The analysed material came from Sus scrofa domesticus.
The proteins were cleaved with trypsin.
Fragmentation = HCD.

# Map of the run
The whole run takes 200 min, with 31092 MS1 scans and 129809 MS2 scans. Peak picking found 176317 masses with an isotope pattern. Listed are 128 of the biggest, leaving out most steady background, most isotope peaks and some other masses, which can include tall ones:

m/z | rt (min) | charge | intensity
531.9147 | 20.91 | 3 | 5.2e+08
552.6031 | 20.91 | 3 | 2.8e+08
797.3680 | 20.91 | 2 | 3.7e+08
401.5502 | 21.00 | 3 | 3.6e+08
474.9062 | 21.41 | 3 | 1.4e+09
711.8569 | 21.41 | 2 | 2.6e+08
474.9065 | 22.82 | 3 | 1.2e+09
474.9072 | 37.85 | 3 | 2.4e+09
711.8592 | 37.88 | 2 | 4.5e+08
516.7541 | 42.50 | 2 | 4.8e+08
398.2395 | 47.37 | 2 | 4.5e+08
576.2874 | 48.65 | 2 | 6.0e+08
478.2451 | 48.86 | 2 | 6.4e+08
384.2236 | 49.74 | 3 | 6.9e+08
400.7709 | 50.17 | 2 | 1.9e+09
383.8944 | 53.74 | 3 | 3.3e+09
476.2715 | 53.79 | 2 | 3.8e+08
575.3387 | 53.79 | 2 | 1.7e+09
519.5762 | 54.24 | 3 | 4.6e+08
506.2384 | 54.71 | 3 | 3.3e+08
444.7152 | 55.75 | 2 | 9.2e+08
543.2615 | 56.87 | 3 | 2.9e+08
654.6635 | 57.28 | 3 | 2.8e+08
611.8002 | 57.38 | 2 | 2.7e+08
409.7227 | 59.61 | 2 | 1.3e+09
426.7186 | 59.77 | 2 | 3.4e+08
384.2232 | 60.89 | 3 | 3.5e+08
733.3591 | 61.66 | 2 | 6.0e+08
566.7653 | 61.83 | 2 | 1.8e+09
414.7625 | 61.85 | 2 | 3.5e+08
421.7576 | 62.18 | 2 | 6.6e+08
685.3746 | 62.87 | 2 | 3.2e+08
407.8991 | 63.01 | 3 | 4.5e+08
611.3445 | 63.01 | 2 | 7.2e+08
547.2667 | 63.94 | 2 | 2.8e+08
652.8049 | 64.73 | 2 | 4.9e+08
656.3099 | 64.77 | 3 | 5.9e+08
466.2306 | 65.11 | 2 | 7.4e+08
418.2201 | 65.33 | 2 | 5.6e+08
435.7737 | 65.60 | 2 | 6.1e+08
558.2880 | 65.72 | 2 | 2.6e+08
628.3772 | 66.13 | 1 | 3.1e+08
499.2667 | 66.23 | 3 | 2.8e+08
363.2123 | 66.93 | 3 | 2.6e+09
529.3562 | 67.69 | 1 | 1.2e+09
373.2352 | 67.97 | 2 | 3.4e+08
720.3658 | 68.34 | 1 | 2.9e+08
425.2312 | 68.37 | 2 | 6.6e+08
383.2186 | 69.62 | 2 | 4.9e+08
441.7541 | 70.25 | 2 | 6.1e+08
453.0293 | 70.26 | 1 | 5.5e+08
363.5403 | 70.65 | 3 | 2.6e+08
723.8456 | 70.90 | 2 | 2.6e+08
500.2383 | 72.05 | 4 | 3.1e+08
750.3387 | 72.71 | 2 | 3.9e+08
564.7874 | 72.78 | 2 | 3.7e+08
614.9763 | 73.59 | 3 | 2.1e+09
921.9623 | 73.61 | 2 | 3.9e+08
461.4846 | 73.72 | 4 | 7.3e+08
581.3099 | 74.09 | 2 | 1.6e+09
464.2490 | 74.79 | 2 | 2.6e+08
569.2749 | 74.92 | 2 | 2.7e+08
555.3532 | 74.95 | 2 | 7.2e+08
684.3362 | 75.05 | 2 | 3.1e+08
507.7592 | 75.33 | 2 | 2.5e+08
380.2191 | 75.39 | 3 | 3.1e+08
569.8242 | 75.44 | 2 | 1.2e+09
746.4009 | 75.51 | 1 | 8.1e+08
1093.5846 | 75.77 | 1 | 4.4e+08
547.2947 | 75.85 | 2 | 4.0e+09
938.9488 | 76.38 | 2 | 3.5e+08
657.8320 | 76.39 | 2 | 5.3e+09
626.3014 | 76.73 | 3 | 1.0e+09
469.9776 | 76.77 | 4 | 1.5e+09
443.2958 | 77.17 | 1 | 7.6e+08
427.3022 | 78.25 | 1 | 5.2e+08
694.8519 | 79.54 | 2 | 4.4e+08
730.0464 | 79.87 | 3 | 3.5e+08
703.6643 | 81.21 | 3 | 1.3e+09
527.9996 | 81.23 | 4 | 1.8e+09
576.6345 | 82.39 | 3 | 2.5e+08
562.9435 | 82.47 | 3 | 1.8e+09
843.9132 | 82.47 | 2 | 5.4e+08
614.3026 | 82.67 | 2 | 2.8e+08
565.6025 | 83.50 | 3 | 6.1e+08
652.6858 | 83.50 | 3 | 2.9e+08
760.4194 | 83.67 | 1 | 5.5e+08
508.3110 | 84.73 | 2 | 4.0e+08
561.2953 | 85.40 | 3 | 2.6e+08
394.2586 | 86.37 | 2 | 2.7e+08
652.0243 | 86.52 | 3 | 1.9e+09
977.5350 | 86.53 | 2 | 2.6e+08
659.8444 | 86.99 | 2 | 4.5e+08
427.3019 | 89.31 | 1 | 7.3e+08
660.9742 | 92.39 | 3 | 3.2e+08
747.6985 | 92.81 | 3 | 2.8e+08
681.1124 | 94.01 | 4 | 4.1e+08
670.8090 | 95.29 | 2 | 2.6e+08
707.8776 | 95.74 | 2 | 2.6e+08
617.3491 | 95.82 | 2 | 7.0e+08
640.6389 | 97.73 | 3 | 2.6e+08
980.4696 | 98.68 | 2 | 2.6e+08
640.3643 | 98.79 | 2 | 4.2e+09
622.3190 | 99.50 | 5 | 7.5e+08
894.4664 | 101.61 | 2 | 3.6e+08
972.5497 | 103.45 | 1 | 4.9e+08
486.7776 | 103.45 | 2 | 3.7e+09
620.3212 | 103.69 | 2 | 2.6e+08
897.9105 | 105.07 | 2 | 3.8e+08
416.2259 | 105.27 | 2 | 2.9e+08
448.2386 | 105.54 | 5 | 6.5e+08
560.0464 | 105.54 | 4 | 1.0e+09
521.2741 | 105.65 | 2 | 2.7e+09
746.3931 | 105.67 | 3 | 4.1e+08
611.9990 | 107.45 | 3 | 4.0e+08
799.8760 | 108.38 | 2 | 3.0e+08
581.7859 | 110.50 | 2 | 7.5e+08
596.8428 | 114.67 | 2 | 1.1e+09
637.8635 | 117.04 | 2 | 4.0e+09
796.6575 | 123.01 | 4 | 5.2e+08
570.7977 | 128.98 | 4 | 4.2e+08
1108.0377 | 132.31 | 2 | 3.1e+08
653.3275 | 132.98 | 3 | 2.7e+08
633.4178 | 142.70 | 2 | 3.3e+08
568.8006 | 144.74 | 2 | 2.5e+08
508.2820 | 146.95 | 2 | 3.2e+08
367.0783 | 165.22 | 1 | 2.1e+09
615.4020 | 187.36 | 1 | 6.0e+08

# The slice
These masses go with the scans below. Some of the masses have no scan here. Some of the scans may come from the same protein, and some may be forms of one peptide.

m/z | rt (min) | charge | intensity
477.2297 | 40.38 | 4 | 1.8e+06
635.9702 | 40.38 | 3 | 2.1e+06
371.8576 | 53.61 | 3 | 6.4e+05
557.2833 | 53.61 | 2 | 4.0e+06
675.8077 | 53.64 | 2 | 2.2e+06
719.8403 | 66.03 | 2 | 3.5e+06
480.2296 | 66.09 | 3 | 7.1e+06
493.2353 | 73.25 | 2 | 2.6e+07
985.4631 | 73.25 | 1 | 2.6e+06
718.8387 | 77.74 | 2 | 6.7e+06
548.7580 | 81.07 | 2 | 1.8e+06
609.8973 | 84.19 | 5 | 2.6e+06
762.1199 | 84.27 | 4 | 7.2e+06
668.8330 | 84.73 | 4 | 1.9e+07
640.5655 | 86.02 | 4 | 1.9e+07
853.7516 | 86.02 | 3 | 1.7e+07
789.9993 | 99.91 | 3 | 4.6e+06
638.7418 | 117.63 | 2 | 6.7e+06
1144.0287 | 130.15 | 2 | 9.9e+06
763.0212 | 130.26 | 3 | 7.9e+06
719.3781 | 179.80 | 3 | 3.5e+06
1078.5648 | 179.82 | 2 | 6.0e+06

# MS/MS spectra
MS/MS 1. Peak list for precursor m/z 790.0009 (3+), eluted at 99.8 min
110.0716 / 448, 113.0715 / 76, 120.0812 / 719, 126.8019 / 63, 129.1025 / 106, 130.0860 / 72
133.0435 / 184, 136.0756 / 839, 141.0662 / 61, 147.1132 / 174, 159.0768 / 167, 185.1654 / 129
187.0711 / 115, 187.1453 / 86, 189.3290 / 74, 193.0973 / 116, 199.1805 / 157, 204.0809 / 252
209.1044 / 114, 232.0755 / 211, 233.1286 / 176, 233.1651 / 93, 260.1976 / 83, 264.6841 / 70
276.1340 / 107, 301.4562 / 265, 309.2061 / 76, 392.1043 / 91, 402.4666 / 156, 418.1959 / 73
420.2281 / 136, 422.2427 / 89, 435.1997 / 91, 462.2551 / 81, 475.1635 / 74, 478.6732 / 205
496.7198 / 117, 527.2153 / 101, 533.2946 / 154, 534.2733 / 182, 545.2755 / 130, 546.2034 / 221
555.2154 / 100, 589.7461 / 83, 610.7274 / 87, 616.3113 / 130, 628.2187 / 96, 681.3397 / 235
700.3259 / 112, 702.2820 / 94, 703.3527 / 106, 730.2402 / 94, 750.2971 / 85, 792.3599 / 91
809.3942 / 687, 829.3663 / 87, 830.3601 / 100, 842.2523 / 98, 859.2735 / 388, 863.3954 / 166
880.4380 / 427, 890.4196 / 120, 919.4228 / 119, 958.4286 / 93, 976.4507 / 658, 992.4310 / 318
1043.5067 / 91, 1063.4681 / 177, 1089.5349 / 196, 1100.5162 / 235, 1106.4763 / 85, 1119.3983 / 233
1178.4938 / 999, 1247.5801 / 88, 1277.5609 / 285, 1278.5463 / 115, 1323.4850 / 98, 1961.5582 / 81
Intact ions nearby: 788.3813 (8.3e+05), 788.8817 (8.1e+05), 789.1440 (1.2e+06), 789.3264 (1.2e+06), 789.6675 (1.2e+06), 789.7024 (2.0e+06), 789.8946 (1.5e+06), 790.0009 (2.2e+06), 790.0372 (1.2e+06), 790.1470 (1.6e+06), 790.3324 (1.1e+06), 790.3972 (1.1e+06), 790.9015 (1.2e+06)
Peptide: C[+57.0215]AC[+57.0215]SNHEPYFGYAGAFNC[+57.0215]LK isolated at M+2 [99%]
Peaks accounted for: 110.0716 imm(H), 120.0812 imm(F), 129.1025 y1-H2O, 130.0860 y1-NH3, 133.0435 a1, 136.0756 imm(Y), 147.1132 y1, 204.0809 a2, 232.0755 b2, 260.1976 y2, 276.1340 internal-GAF, 392.1043 b3, 420.2281 y3, 478.6732 b8^2, 534.2733 y4, 681.3397 y5, 730.2402 b6, 792.3599 y7-NH3, 809.3942 y7, 842.2523 b7-NH3, 859.2735 b7, 863.3954 y8-NH3, 880.4380 y8, 1043.5067 y9, 1100.5162 y10, 1119.3983 b9, 1247.5801 y11, 1323.4850 b11

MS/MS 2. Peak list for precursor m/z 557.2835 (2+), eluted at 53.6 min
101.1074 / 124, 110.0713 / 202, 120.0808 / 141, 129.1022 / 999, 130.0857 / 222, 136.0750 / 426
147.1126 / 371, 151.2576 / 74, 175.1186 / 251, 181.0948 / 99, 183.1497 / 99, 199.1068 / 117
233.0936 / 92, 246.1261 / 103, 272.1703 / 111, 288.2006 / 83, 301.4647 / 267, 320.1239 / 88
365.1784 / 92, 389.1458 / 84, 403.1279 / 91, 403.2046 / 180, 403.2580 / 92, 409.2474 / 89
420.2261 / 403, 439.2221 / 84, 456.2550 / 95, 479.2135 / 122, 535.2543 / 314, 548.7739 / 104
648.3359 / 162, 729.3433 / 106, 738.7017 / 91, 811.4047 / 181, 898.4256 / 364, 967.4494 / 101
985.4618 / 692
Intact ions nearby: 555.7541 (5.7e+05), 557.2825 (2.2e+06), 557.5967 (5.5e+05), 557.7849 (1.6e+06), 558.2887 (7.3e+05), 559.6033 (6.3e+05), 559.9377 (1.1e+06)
Peptide: KSSYLDC[+57.0215]IK [99%]
Peaks accounted for: 101.1074 a1, 129.1022 y1-H2O, 130.0857 y1-NH3, 136.0750 imm(Y), 147.1126 y1, 199.1068 b2-NH3, 389.1458 internal-LDC[+57.0215], 403.2046 y3-NH3, 420.2261 y3, 479.2135 internal-SYLD, 535.2543 y4, 548.7739 precursor-NH3^2, 648.3359 y5, 811.4047 y6, 898.4256 y7, 967.4494 b8, 985.4618 y8

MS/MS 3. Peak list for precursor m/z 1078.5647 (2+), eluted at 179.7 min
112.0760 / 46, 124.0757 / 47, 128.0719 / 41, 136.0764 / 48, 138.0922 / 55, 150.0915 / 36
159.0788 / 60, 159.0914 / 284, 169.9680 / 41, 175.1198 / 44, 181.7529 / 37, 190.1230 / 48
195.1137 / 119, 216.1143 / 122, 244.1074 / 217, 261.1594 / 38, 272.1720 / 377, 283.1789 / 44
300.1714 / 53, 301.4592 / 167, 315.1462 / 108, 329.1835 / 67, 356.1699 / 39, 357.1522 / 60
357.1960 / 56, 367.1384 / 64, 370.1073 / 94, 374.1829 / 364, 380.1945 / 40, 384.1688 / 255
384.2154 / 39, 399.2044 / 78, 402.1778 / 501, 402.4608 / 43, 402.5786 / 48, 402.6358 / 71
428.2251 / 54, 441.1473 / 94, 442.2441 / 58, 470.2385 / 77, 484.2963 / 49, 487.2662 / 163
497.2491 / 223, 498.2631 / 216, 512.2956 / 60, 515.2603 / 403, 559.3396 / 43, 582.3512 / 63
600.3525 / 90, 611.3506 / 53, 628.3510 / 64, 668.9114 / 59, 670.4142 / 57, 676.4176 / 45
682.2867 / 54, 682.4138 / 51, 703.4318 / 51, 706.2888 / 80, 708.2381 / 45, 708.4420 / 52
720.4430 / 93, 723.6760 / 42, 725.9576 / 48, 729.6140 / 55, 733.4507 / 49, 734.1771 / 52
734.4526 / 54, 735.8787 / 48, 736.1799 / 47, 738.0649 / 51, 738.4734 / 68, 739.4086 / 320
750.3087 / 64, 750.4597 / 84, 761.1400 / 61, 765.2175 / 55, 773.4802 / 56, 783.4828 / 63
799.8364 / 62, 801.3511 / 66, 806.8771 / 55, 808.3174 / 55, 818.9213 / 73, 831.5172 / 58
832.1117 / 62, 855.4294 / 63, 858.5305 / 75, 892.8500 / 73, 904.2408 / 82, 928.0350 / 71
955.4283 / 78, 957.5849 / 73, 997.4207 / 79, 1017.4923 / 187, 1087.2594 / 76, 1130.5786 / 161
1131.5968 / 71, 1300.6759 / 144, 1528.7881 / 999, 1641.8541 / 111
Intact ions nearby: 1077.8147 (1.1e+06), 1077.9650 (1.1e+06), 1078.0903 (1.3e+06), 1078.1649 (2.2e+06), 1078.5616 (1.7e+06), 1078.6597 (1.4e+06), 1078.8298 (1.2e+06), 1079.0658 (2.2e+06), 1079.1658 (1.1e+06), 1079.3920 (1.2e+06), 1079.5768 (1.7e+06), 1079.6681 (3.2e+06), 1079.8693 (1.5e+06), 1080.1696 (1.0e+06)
Peptide: SAGWIIPMGLLYDQLPEPR [99%]
Peaks accounted for: 136.0764 imm(Y), 159.0788 b2, 159.0914 imm(W), 175.1198 y1, 216.1143 internal-GW-CO, 244.1074 internal-GW, 272.1720 y2, 300.1714 internal-WI, 315.1462 internal-AGW, 374.1829 a4, 384.1688 b4-H2O, 399.2044 internal-IPMG, 402.1778 b4, 487.2662 a5, 497.2491 b5-H2O, 498.2631 y4, 515.2603 b5, 600.3525 a6, 611.3506 y5, 628.3510 b6, 739.4086 y6, 1017.4923 y8, 1130.5786 y9, 1300.6759 y11, 1528.7881 y13, 1641.8541 y14

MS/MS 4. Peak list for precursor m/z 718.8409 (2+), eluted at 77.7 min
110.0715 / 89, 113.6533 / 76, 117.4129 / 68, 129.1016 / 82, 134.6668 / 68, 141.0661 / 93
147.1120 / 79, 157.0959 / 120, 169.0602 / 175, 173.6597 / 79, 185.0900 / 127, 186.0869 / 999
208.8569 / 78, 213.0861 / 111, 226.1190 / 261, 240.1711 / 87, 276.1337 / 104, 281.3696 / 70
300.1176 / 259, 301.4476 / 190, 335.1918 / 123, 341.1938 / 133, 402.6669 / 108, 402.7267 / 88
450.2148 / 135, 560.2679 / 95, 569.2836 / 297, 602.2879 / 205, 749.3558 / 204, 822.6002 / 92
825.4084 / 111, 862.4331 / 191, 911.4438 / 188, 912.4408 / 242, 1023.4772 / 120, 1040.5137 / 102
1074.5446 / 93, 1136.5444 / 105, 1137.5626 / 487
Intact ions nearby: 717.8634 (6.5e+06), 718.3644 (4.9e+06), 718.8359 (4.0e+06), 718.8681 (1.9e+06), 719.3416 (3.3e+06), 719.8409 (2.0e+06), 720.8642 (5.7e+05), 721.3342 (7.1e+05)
Peptide: SPDFQLFSSSHGK [99%]
Peaks accounted for: 110.0715 imm(H), 129.1016 y1-H2O, 147.1120 y1, 157.0959 a2, 185.0900 b2, 300.1176 b3, 341.1938 y3, 569.2836 y10^2, 602.2879 y6, 749.3558 y7, 862.4331 y8, 1137.5626 y10

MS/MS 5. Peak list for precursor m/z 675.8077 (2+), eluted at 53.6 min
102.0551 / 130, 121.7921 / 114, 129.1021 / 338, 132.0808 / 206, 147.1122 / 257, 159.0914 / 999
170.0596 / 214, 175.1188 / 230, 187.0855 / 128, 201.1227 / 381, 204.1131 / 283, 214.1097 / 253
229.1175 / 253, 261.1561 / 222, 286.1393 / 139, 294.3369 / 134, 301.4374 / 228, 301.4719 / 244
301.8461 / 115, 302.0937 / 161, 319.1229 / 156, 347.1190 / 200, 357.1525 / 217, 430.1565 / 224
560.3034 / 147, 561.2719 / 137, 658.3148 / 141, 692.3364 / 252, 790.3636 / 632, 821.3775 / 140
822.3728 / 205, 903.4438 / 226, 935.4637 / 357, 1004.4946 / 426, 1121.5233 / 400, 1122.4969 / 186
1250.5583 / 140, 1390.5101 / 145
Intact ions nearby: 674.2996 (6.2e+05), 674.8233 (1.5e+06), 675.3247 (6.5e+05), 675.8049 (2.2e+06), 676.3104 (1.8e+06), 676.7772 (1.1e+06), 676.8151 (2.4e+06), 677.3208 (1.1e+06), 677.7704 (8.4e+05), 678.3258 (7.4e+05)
Peptide: WC[+57.0215]TISNQEANK [99%]
Peaks accounted for: 102.0551 imm(E), 129.1021 y1-H2O, 147.1122 y1, 159.0914 imm(W), 261.1561 y2, 319.1229 a2, 347.1190 b2, 430.1565 b3-H2O, 790.3636 y7, 903.4438 y8, 1004.4946 y9

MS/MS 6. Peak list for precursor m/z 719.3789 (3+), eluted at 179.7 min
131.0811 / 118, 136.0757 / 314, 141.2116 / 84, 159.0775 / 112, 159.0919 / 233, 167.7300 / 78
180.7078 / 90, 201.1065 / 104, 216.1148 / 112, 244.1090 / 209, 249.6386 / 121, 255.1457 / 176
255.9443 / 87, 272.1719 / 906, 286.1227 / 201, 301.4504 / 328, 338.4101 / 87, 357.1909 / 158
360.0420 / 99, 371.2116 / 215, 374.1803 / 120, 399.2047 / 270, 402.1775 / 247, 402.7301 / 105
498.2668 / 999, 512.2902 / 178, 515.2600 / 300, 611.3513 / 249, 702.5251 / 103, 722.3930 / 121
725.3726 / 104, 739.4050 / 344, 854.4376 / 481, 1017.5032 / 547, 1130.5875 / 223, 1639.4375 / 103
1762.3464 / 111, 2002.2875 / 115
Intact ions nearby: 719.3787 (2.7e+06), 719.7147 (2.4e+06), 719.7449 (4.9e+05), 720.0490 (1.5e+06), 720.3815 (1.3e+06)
The same neutral mass as scan 3, at another charge and at about the same time. Shared peaks include that scan's b4, b5, y2, y4, y5, y6, y8 and y9.
Peptide: SAGWIIPMGLLYDQLPEPR [99%]
Peaks accounted for: 131.0811 a2, 136.0757 imm(Y), 159.0775 b2, 159.0919 imm(W), 216.1148 internal-GW-CO, 244.1090 internal-GW, 249.6386 y4^2, 255.1457 y2-NH3, 272.1719 y2, 286.1227 internal-PMG, 357.1909 internal-GWI, 374.1803 a4, 399.2047 internal-IPMG, 402.1775 b4, 498.2668 y4, 512.2902 internal-PMGLL, 515.2600 b5, 611.3513 y5, 722.3930 y6-NH3, 739.4050 y6, 854.4376 y7, 1017.5032 y8, 1130.5875 y9

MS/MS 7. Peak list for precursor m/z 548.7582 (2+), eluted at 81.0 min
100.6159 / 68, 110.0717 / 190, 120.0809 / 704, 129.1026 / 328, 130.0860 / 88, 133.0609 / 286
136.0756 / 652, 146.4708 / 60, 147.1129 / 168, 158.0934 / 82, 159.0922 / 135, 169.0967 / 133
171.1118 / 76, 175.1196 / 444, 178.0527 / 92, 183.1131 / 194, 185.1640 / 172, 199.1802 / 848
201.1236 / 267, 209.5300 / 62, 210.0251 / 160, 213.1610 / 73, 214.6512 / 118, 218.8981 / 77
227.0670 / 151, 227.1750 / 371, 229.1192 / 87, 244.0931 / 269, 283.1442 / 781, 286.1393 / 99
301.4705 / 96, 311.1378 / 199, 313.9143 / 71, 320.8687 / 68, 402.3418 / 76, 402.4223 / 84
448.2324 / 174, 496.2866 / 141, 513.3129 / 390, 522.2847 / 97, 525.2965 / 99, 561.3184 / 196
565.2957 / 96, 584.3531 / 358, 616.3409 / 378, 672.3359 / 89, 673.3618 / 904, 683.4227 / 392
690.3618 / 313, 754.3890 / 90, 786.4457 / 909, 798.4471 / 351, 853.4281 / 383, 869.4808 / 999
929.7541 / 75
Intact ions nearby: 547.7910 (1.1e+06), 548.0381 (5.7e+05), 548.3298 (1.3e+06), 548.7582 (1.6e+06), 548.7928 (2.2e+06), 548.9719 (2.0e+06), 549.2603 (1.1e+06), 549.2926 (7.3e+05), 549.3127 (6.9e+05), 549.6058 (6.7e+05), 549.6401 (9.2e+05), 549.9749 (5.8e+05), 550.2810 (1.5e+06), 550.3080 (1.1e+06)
Peptide: DQYELLC[+57.0215]R [99%]
Peaks accounted for: 136.0756 imm(Y), 158.0934 y1-NH3, 175.1196 y1, 227.0670 b2-NH3, 244.0931 b2, 448.2324 y3, 561.3184 y4, 690.3618 y5, 853.4281 y6
Likely interfering peptide: LIADVAPGAIR, charge 2, m/z 548.33; its peaks: 227.1750 b2, 513.3129 y5, 584.3531 y6, 683.4227 y7, 798.4471 y8, 869.4808 y9

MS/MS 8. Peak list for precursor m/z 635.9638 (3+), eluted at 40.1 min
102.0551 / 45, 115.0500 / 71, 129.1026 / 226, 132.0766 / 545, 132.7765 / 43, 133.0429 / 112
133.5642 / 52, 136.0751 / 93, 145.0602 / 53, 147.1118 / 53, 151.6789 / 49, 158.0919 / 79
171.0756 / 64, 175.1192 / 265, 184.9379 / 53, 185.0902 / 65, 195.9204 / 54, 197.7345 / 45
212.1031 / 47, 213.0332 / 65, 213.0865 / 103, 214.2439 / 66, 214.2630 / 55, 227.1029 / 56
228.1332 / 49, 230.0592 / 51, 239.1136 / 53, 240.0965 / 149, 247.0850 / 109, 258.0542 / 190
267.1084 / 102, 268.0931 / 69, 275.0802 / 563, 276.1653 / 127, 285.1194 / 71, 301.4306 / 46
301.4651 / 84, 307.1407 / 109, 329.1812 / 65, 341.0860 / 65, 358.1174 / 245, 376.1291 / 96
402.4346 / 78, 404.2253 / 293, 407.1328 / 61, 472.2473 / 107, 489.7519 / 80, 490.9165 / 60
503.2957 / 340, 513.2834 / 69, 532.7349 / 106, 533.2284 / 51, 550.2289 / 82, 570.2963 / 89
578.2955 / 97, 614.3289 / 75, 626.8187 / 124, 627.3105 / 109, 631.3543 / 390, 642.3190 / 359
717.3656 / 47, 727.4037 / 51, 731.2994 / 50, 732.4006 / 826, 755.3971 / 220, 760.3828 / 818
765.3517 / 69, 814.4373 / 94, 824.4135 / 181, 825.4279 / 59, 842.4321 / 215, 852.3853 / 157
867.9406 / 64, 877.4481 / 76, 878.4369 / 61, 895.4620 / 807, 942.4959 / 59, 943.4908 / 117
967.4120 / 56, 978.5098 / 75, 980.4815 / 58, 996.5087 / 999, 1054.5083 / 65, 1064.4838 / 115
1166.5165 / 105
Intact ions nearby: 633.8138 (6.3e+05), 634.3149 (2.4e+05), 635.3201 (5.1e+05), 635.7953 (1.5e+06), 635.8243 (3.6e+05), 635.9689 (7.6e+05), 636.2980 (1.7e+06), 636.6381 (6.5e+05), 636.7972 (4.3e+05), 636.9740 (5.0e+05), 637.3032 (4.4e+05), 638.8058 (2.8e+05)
Peptide: NLREEISPDSSKNEC[+57.0215]K [90%]
Peaks accounted for: 102.0551 imm(E), 129.1026 y1-H2O, 133.0429 imm(C(cam)), 147.1118 y1, 228.1332 b2, 267.1084 y4-NH3^2, 307.1407 y2, 532.7349 y9^2, 550.2289 y4, 642.3190 b5, 727.4037 a6, 755.3971 b6, 765.3517 y6, 814.4373 a7, 824.4135 b7-H2O, 842.4321 b7, 852.3853 y7, 967.4120 y8, 1054.5083 b9

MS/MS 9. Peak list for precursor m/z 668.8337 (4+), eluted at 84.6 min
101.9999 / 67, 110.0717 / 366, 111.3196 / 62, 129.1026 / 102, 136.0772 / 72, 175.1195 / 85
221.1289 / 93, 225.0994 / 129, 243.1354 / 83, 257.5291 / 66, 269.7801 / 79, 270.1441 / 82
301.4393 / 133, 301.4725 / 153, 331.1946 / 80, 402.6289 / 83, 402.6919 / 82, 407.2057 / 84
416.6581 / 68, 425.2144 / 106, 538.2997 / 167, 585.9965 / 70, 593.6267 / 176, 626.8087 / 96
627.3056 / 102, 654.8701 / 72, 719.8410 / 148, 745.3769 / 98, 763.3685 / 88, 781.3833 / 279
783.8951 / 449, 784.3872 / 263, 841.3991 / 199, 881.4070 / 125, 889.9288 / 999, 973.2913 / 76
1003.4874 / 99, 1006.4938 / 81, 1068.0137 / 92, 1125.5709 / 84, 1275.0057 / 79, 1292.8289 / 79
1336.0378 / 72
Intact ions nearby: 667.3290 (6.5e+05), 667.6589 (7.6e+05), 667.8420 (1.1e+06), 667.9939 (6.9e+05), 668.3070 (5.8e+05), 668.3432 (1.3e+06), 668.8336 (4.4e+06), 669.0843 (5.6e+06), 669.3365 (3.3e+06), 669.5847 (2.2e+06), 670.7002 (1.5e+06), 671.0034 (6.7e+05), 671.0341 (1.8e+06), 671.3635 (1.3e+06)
Peptide: HSTVLENLPDKADRDQYELLC[+57.0215]R [99%]
Peaks accounted for: 110.0717 imm(H), 136.0772 imm(Y), 175.1195 y1, 225.0994 b2, 243.1354 internal-LE, 407.2057 b4-H2O, 425.2144 b4, 538.2997 b5, 593.6267 y14^3, 626.8087 y9^2, 627.3056 y9^2 iso1, 719.8410 y11^2, 763.3685 b7-H2O, 781.3833 b7, 783.8951 y12^2, 841.3991 y13^2, 881.4070 y14-NH3^2, 889.9288 y14^2, 1003.4874 y16^2, 1068.0137 y17^2

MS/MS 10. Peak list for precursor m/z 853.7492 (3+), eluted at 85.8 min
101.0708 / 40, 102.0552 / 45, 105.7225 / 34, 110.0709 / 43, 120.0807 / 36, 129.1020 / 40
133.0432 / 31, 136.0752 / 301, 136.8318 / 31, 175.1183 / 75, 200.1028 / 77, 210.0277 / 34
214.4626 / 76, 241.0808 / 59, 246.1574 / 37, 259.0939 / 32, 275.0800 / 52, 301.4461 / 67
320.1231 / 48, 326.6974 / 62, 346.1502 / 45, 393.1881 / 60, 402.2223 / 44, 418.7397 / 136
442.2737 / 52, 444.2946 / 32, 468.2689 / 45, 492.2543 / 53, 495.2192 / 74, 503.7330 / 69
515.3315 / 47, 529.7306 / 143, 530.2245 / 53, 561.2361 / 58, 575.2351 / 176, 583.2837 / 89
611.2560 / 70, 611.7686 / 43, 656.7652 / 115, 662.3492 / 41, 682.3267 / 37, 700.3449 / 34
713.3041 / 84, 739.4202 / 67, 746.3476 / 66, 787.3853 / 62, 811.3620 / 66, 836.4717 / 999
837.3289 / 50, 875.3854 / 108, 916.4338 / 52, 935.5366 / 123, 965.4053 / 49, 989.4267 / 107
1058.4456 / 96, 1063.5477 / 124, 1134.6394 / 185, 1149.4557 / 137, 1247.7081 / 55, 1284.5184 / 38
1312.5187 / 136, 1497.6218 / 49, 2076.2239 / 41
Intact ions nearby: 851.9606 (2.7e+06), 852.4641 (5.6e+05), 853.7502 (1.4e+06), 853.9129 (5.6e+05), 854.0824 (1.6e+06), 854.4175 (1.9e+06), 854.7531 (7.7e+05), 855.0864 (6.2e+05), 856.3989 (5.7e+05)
Peptide: RPVDDYENC[+57.0215]YLAQVPSHAVVAR [99%]
Peaks accounted for: 101.0708 imm(Q), 102.0552 imm(E), 110.0709 imm(H), 133.0432 imm(C(cam)), 136.0752 imm(Y), 175.1183 y1, 200.1028 internal-AQ, 246.1574 y2, 275.0800 internal-NC[+57.0215], 326.6974 y6^2, 393.1881 internal-PSHA, 418.7397 y8^2, 444.2946 y4, 468.2689 y9^2, 492.2543 internal-PSHAV, 495.2192 b8^2, 515.3315 y5, 575.2351 b9^2, 583.2837 b5, 656.7652 b10^2, 713.3041 b11^2, 739.4202 y7, 746.3476 b6, 836.4717 y8, 875.3854 b7, 935.5366 y9, 989.4267 b8, 1134.6394 y11, 1149.4557 b9, 1247.7081 y12, 1312.5187 b10

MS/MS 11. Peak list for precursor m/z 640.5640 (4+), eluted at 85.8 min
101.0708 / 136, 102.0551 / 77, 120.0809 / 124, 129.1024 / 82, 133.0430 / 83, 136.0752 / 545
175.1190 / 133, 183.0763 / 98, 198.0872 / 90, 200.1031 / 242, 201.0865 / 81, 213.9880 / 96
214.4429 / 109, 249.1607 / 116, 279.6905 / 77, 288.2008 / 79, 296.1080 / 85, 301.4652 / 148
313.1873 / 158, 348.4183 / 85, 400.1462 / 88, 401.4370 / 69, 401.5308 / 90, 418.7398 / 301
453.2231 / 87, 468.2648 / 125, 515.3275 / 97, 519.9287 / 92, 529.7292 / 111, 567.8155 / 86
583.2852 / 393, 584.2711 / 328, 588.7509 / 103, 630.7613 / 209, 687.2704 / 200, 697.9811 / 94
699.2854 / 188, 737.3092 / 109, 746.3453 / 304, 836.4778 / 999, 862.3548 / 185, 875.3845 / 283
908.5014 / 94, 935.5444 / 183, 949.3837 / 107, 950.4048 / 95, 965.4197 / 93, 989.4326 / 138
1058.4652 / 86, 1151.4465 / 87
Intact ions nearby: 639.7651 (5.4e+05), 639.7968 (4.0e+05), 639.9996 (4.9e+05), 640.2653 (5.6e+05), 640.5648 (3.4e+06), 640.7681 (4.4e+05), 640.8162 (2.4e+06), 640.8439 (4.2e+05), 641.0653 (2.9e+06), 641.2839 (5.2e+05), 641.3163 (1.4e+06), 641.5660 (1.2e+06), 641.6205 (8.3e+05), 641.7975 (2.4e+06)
The same neutral mass as scan 10, at another charge and at about the same time. The peaks in common include scan 10's b6, b7, b8, y1, y5, y8, y8^2 and y9.
Peptide: RPVDDYENC[+57.0215]YLAQVPSHAVVAR [99%]
Peaks accounted for: 101.0708 imm(Q), 102.0551 imm(E), 133.0430 imm(C(cam)), 136.0752 imm(Y), 175.1190 y1, 200.1031 internal-AQ, 313.1873 internal-LAQ, 418.7398 y8^2, 468.2648 b4, 515.3275 y5, 567.8155 y11^2, 583.2852 b5, 746.3453 b6, 836.4778 y8, 875.3845 b7, 935.5444 y9, 989.4326 b8, 1058.4652 b18^2

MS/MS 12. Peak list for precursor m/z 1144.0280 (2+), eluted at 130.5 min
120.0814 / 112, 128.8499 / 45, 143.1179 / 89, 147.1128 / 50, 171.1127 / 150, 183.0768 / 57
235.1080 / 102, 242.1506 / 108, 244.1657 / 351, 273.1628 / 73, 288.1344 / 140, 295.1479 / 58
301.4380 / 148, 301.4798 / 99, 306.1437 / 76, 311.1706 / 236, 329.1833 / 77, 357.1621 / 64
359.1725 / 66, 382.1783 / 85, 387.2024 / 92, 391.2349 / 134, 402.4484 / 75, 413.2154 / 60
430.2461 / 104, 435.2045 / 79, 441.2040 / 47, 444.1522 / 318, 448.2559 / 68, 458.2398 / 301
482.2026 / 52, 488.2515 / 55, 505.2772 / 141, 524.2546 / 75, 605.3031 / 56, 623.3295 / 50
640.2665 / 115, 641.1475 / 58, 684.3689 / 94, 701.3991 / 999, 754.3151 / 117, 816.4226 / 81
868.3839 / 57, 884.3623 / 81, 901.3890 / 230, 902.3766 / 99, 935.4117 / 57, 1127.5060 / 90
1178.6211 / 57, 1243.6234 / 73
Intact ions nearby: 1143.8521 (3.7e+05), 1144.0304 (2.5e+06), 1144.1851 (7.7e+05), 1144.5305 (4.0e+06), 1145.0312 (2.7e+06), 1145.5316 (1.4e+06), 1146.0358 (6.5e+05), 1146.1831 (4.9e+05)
Peptide: AVASFFSSSC[+57.0215]VPC[+57.0215]ADPVNFPK [99%]
Peaks accounted for: 120.0814 imm(F), 143.1179 a2, 147.1128 y1, 171.1127 b2, 235.1080 internal-SF, 242.1506 b3, 244.1657 y2, 288.1344 internal-ASF-H2O, 306.1437 internal-ASF, 311.1706 b4-H2O, 329.1833 b4, 357.1621 internal-C[+57.0215]VP, 359.1725 internal-NFP, 382.1783 internal-SFF, 391.2349 y3, 444.1522 internal-PC[+57.0215]AD, 458.2398 b5-H2O, 488.2515 y4-NH3, 505.2772 y4, 605.3031 b6-H2O, 684.3689 y6-NH3, 701.3991 y6, 816.4226 y7, 1243.6234 y11

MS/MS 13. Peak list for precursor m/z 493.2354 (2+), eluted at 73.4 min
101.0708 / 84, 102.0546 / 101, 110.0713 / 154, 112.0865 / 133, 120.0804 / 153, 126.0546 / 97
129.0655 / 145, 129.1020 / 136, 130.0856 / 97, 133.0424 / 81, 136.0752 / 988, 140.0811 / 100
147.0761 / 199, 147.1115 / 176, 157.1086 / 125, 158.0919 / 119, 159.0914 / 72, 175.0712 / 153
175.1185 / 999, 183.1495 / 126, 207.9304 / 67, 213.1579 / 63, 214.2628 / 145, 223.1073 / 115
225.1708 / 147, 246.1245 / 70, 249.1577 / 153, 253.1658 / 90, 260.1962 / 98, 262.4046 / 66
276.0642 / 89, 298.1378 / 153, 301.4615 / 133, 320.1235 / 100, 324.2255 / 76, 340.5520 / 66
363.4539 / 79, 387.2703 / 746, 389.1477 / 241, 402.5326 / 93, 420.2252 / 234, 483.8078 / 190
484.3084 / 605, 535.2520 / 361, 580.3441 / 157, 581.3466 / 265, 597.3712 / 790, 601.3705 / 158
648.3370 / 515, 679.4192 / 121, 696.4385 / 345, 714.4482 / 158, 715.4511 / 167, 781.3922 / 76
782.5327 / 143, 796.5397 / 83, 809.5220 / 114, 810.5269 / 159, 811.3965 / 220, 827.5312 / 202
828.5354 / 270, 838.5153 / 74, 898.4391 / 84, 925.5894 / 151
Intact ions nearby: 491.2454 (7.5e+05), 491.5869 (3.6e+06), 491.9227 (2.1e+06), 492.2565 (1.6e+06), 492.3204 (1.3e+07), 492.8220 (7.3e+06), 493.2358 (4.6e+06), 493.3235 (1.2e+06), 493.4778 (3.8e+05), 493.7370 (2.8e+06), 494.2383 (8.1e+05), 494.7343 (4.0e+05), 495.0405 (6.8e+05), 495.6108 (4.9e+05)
Relative to scan 2, the neutral mass is about 128.10 Da lighter. Shared peaks include scan 2's y1, y3, y4, y5, y6 and y7.
Peptide: SSYLDC[+57.0215]IK [99%]
Peaks accounted for: 129.1020 y1-H2O, 130.0856 y1-NH3, 133.0424 imm(C(cam)), 136.0752 imm(Y), 147.0761 a2, 147.1115 y1, 175.0712 b2, 260.1962 y2, 320.1235 b3-H2O, 389.1477 internal-LDC[+57.0215], 420.2252 y3, 535.2520 y4, 648.3370 y5, 811.3965 y6, 898.4391 y7
Likely interfering peptide: RLIVDVIR, charge 2, m/z 492.32; its peaks: 175.1185 y1, 387.2703 y3, 597.3712 b5, 696.4385 b6, 714.4482 y6, 809.5220 b7, 827.5312 y7

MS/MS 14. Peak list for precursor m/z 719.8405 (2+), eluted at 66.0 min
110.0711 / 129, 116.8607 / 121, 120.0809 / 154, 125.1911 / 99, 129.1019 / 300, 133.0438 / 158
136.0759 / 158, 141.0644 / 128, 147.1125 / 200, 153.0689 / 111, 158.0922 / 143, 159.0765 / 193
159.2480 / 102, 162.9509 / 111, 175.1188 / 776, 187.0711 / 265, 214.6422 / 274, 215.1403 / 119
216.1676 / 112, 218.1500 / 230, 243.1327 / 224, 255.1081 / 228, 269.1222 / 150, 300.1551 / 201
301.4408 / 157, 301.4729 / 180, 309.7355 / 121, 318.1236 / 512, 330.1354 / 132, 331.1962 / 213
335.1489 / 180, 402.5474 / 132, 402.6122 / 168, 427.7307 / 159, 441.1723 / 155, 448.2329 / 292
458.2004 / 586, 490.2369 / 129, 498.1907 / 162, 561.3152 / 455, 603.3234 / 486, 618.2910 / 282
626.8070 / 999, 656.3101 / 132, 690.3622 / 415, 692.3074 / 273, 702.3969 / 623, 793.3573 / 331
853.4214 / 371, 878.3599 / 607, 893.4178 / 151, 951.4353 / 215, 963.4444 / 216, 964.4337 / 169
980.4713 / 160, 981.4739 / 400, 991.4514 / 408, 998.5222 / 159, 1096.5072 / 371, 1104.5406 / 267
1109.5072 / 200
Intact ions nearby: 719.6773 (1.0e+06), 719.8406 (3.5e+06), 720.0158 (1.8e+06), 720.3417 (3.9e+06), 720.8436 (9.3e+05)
Relative to scan 7, the neutral mass is about 342.16 Da heavier. The peaks in common include that scan's y1, y3, y4, y5 and y6.
Peptide: ADRDQYELLC[+57.0215]R [99%]
Peaks accounted for: 133.0438 imm(C(cam)), 136.0759 imm(Y), 158.0922 y1-NH3, 159.0765 a2, 175.1188 y1, 187.0711 b2, 215.1403 internal-EL-CO, 243.1327 internal-EL, 318.1236 y2-NH3, 335.1489 y2, 441.1723 b4-NH3, 448.2329 y3, 458.2004 b4, 561.3152 y4, 618.2910 y9-NH3^2, 626.8070 y9^2, 690.3622 y5, 853.4214 y6, 878.3599 b7, 981.4739 y7, 991.4514 b8, 1096.5072 y8, 1104.5406 b9

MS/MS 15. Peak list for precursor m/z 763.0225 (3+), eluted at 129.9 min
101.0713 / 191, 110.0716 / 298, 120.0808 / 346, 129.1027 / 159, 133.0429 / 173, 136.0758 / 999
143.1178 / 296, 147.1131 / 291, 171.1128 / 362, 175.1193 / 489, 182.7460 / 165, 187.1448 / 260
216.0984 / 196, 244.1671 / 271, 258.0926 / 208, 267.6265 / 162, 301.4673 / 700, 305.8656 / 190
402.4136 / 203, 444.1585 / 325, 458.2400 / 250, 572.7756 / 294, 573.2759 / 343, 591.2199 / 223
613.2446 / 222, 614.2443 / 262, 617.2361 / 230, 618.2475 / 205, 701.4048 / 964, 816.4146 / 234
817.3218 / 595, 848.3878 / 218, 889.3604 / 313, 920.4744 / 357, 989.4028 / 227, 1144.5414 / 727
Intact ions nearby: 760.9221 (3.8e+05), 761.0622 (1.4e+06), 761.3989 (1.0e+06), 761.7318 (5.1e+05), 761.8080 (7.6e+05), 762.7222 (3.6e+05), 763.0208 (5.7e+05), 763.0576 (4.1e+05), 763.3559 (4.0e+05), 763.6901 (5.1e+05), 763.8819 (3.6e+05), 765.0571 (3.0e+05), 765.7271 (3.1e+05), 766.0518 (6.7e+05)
Same neutral mass as scan 12, at another charge. Recurring here: scan 12's b2, y1, y2, y6 and y7.
Peptide: AVASFFSSSC[+57.0215]VPC[+57.0215]ADPVNFPK [90%]
Peaks accounted for: 120.0808 imm(F), 129.1027 y1-H2O, 133.0429 imm(C(cam)), 143.1178 a2, 147.1131 y1, 171.1128 b2, 244.1671 y2, 458.2400 b5-H2O, 572.7756 y10^2, 573.2759 y10^2 iso1, 701.4048 y6, 816.4146 y7, 1144.5414 y10

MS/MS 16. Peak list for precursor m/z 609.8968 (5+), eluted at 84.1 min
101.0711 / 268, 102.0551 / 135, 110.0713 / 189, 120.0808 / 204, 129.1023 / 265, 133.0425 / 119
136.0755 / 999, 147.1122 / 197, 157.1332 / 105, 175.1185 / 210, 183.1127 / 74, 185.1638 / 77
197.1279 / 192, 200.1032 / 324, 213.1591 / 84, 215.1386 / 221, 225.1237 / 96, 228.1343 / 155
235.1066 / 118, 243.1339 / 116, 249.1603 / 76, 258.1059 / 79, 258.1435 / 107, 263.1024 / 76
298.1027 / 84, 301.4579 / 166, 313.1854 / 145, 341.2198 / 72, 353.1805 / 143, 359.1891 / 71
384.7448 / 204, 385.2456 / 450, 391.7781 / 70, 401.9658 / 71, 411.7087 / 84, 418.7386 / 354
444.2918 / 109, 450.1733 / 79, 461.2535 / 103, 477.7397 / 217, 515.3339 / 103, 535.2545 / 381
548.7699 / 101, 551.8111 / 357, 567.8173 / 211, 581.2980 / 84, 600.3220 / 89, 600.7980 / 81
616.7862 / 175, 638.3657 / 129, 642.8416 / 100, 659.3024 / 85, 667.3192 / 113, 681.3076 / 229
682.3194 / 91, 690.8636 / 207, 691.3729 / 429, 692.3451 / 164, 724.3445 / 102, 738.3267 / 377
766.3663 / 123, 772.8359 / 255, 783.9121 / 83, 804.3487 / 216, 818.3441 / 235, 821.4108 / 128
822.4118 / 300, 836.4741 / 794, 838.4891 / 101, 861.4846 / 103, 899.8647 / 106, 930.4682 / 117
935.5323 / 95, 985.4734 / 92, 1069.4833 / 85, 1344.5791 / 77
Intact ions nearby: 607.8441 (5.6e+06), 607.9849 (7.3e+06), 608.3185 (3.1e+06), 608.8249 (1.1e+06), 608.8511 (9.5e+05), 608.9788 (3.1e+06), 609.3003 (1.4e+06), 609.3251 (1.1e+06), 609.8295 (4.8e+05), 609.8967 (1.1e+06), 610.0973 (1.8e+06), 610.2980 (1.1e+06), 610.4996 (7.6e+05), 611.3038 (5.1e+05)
Relative to scan 11, this peptide measures about 486.22 Da heavier. The peaks in common include that scan's y1, y5, y8, y8^2, y9 and y11^2. Shifted by that mass: scan 11's b5 to 1069.4833 (b9 here).
Peptide: DNTRRPVDDYENC[+57.0215]YLAQVPSHAVVAR [99%]
Peaks accounted for: 101.0711 imm(Q), 102.0551 imm(E), 110.0713 imm(H), 133.0425 imm(C(cam)), 136.0755 imm(Y), 175.1185 y1, 313.1854 internal-LAQ, 341.2198 internal-AVVA, 411.7087 b7-NH3^2, 418.7386 y8^2, 444.2918 y4, 477.7397 b8^2, 515.3339 y5, 535.2545 b9^2, 567.8173 y11^2, 616.7862 b10^2, 681.3076 b11^2, 738.3267 b12^2, 818.3441 b13^2, 822.4118 b7-NH3, 836.4741 y8, 899.8647 b14^2, 935.5323 y9, 1069.4833 b9, 1344.5791 b11-NH3

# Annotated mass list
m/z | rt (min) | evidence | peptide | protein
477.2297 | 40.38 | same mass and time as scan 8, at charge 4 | NLREEISPDSSKNEC[+57.0215]K | TF
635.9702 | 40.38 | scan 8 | NLREEISPDSSKNEC[+57.0215]K | TF
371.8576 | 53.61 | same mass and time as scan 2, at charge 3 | KSSYLDC[+57.0215]IK | TF
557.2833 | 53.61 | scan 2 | KSSYLDC[+57.0215]IK | TF
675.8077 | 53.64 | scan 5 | WC[+57.0215]TISNQEANK | TF
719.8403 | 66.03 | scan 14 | ADRDQYELLC[+57.0215]R | TF
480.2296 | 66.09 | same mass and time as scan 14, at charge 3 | ADRDQYELLC[+57.0215]R | TF
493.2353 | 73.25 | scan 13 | SSYLDC[+57.0215]IK | TF
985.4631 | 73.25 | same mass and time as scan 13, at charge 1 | SSYLDC[+57.0215]IK | TF
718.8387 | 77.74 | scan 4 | SPDFQLFSSSHGK | TF
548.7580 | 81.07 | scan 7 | DQYELLC[+57.0215]R | TF
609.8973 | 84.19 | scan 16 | DNTRRPVDDYENC[+57.0215]YLAQVPSHAVVAR | TF (or a close relative)
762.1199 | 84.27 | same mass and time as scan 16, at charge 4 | DNTRRPVDDYENC[+57.0215]YLAQVPSHAVVAR | TF (or a close relative)
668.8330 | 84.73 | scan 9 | HSTVLENLPDKADRDQYELLC[+57.0215]R | TF
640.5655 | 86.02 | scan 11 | RPVDDYENC[+57.0215]YLAQVPSHAVVAR | TF (or a close relative)
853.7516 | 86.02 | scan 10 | RPVDDYENC[+57.0215]YLAQVPSHAVVAR | TF (or a close relative)
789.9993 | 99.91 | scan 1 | C[+57.0215]AC[+57.0215]SNHEPYFGYAGAFNC[+57.0215]LK isolated at M+2 | TF
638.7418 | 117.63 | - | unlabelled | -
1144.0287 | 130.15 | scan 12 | AVASFFSSSC[+57.0215]VPC[+57.0215]ADPVNFPK | TF
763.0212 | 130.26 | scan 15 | AVASFFSSSC[+57.0215]VPC[+57.0215]ADPVNFPK | TF
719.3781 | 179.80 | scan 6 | SAGWIIPMGLLYDQLPEPR | TF
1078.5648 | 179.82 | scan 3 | SAGWIIPMGLLYDQLPEPR | TF

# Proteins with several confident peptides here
- Scans 1, 2, 3, 4, 5, 6, 7, 8, 9, 10, 11, 12, 13, 14, 15 and 16: 13 peptides of Serotransferrin (TF, P09571). These scans cover residues 8-18, 41-49, 124-142, 148-168, 181-200, 211-258, 283-295 and 329-344 of its 696 residues. 2 of the peptides could also come from a close relative.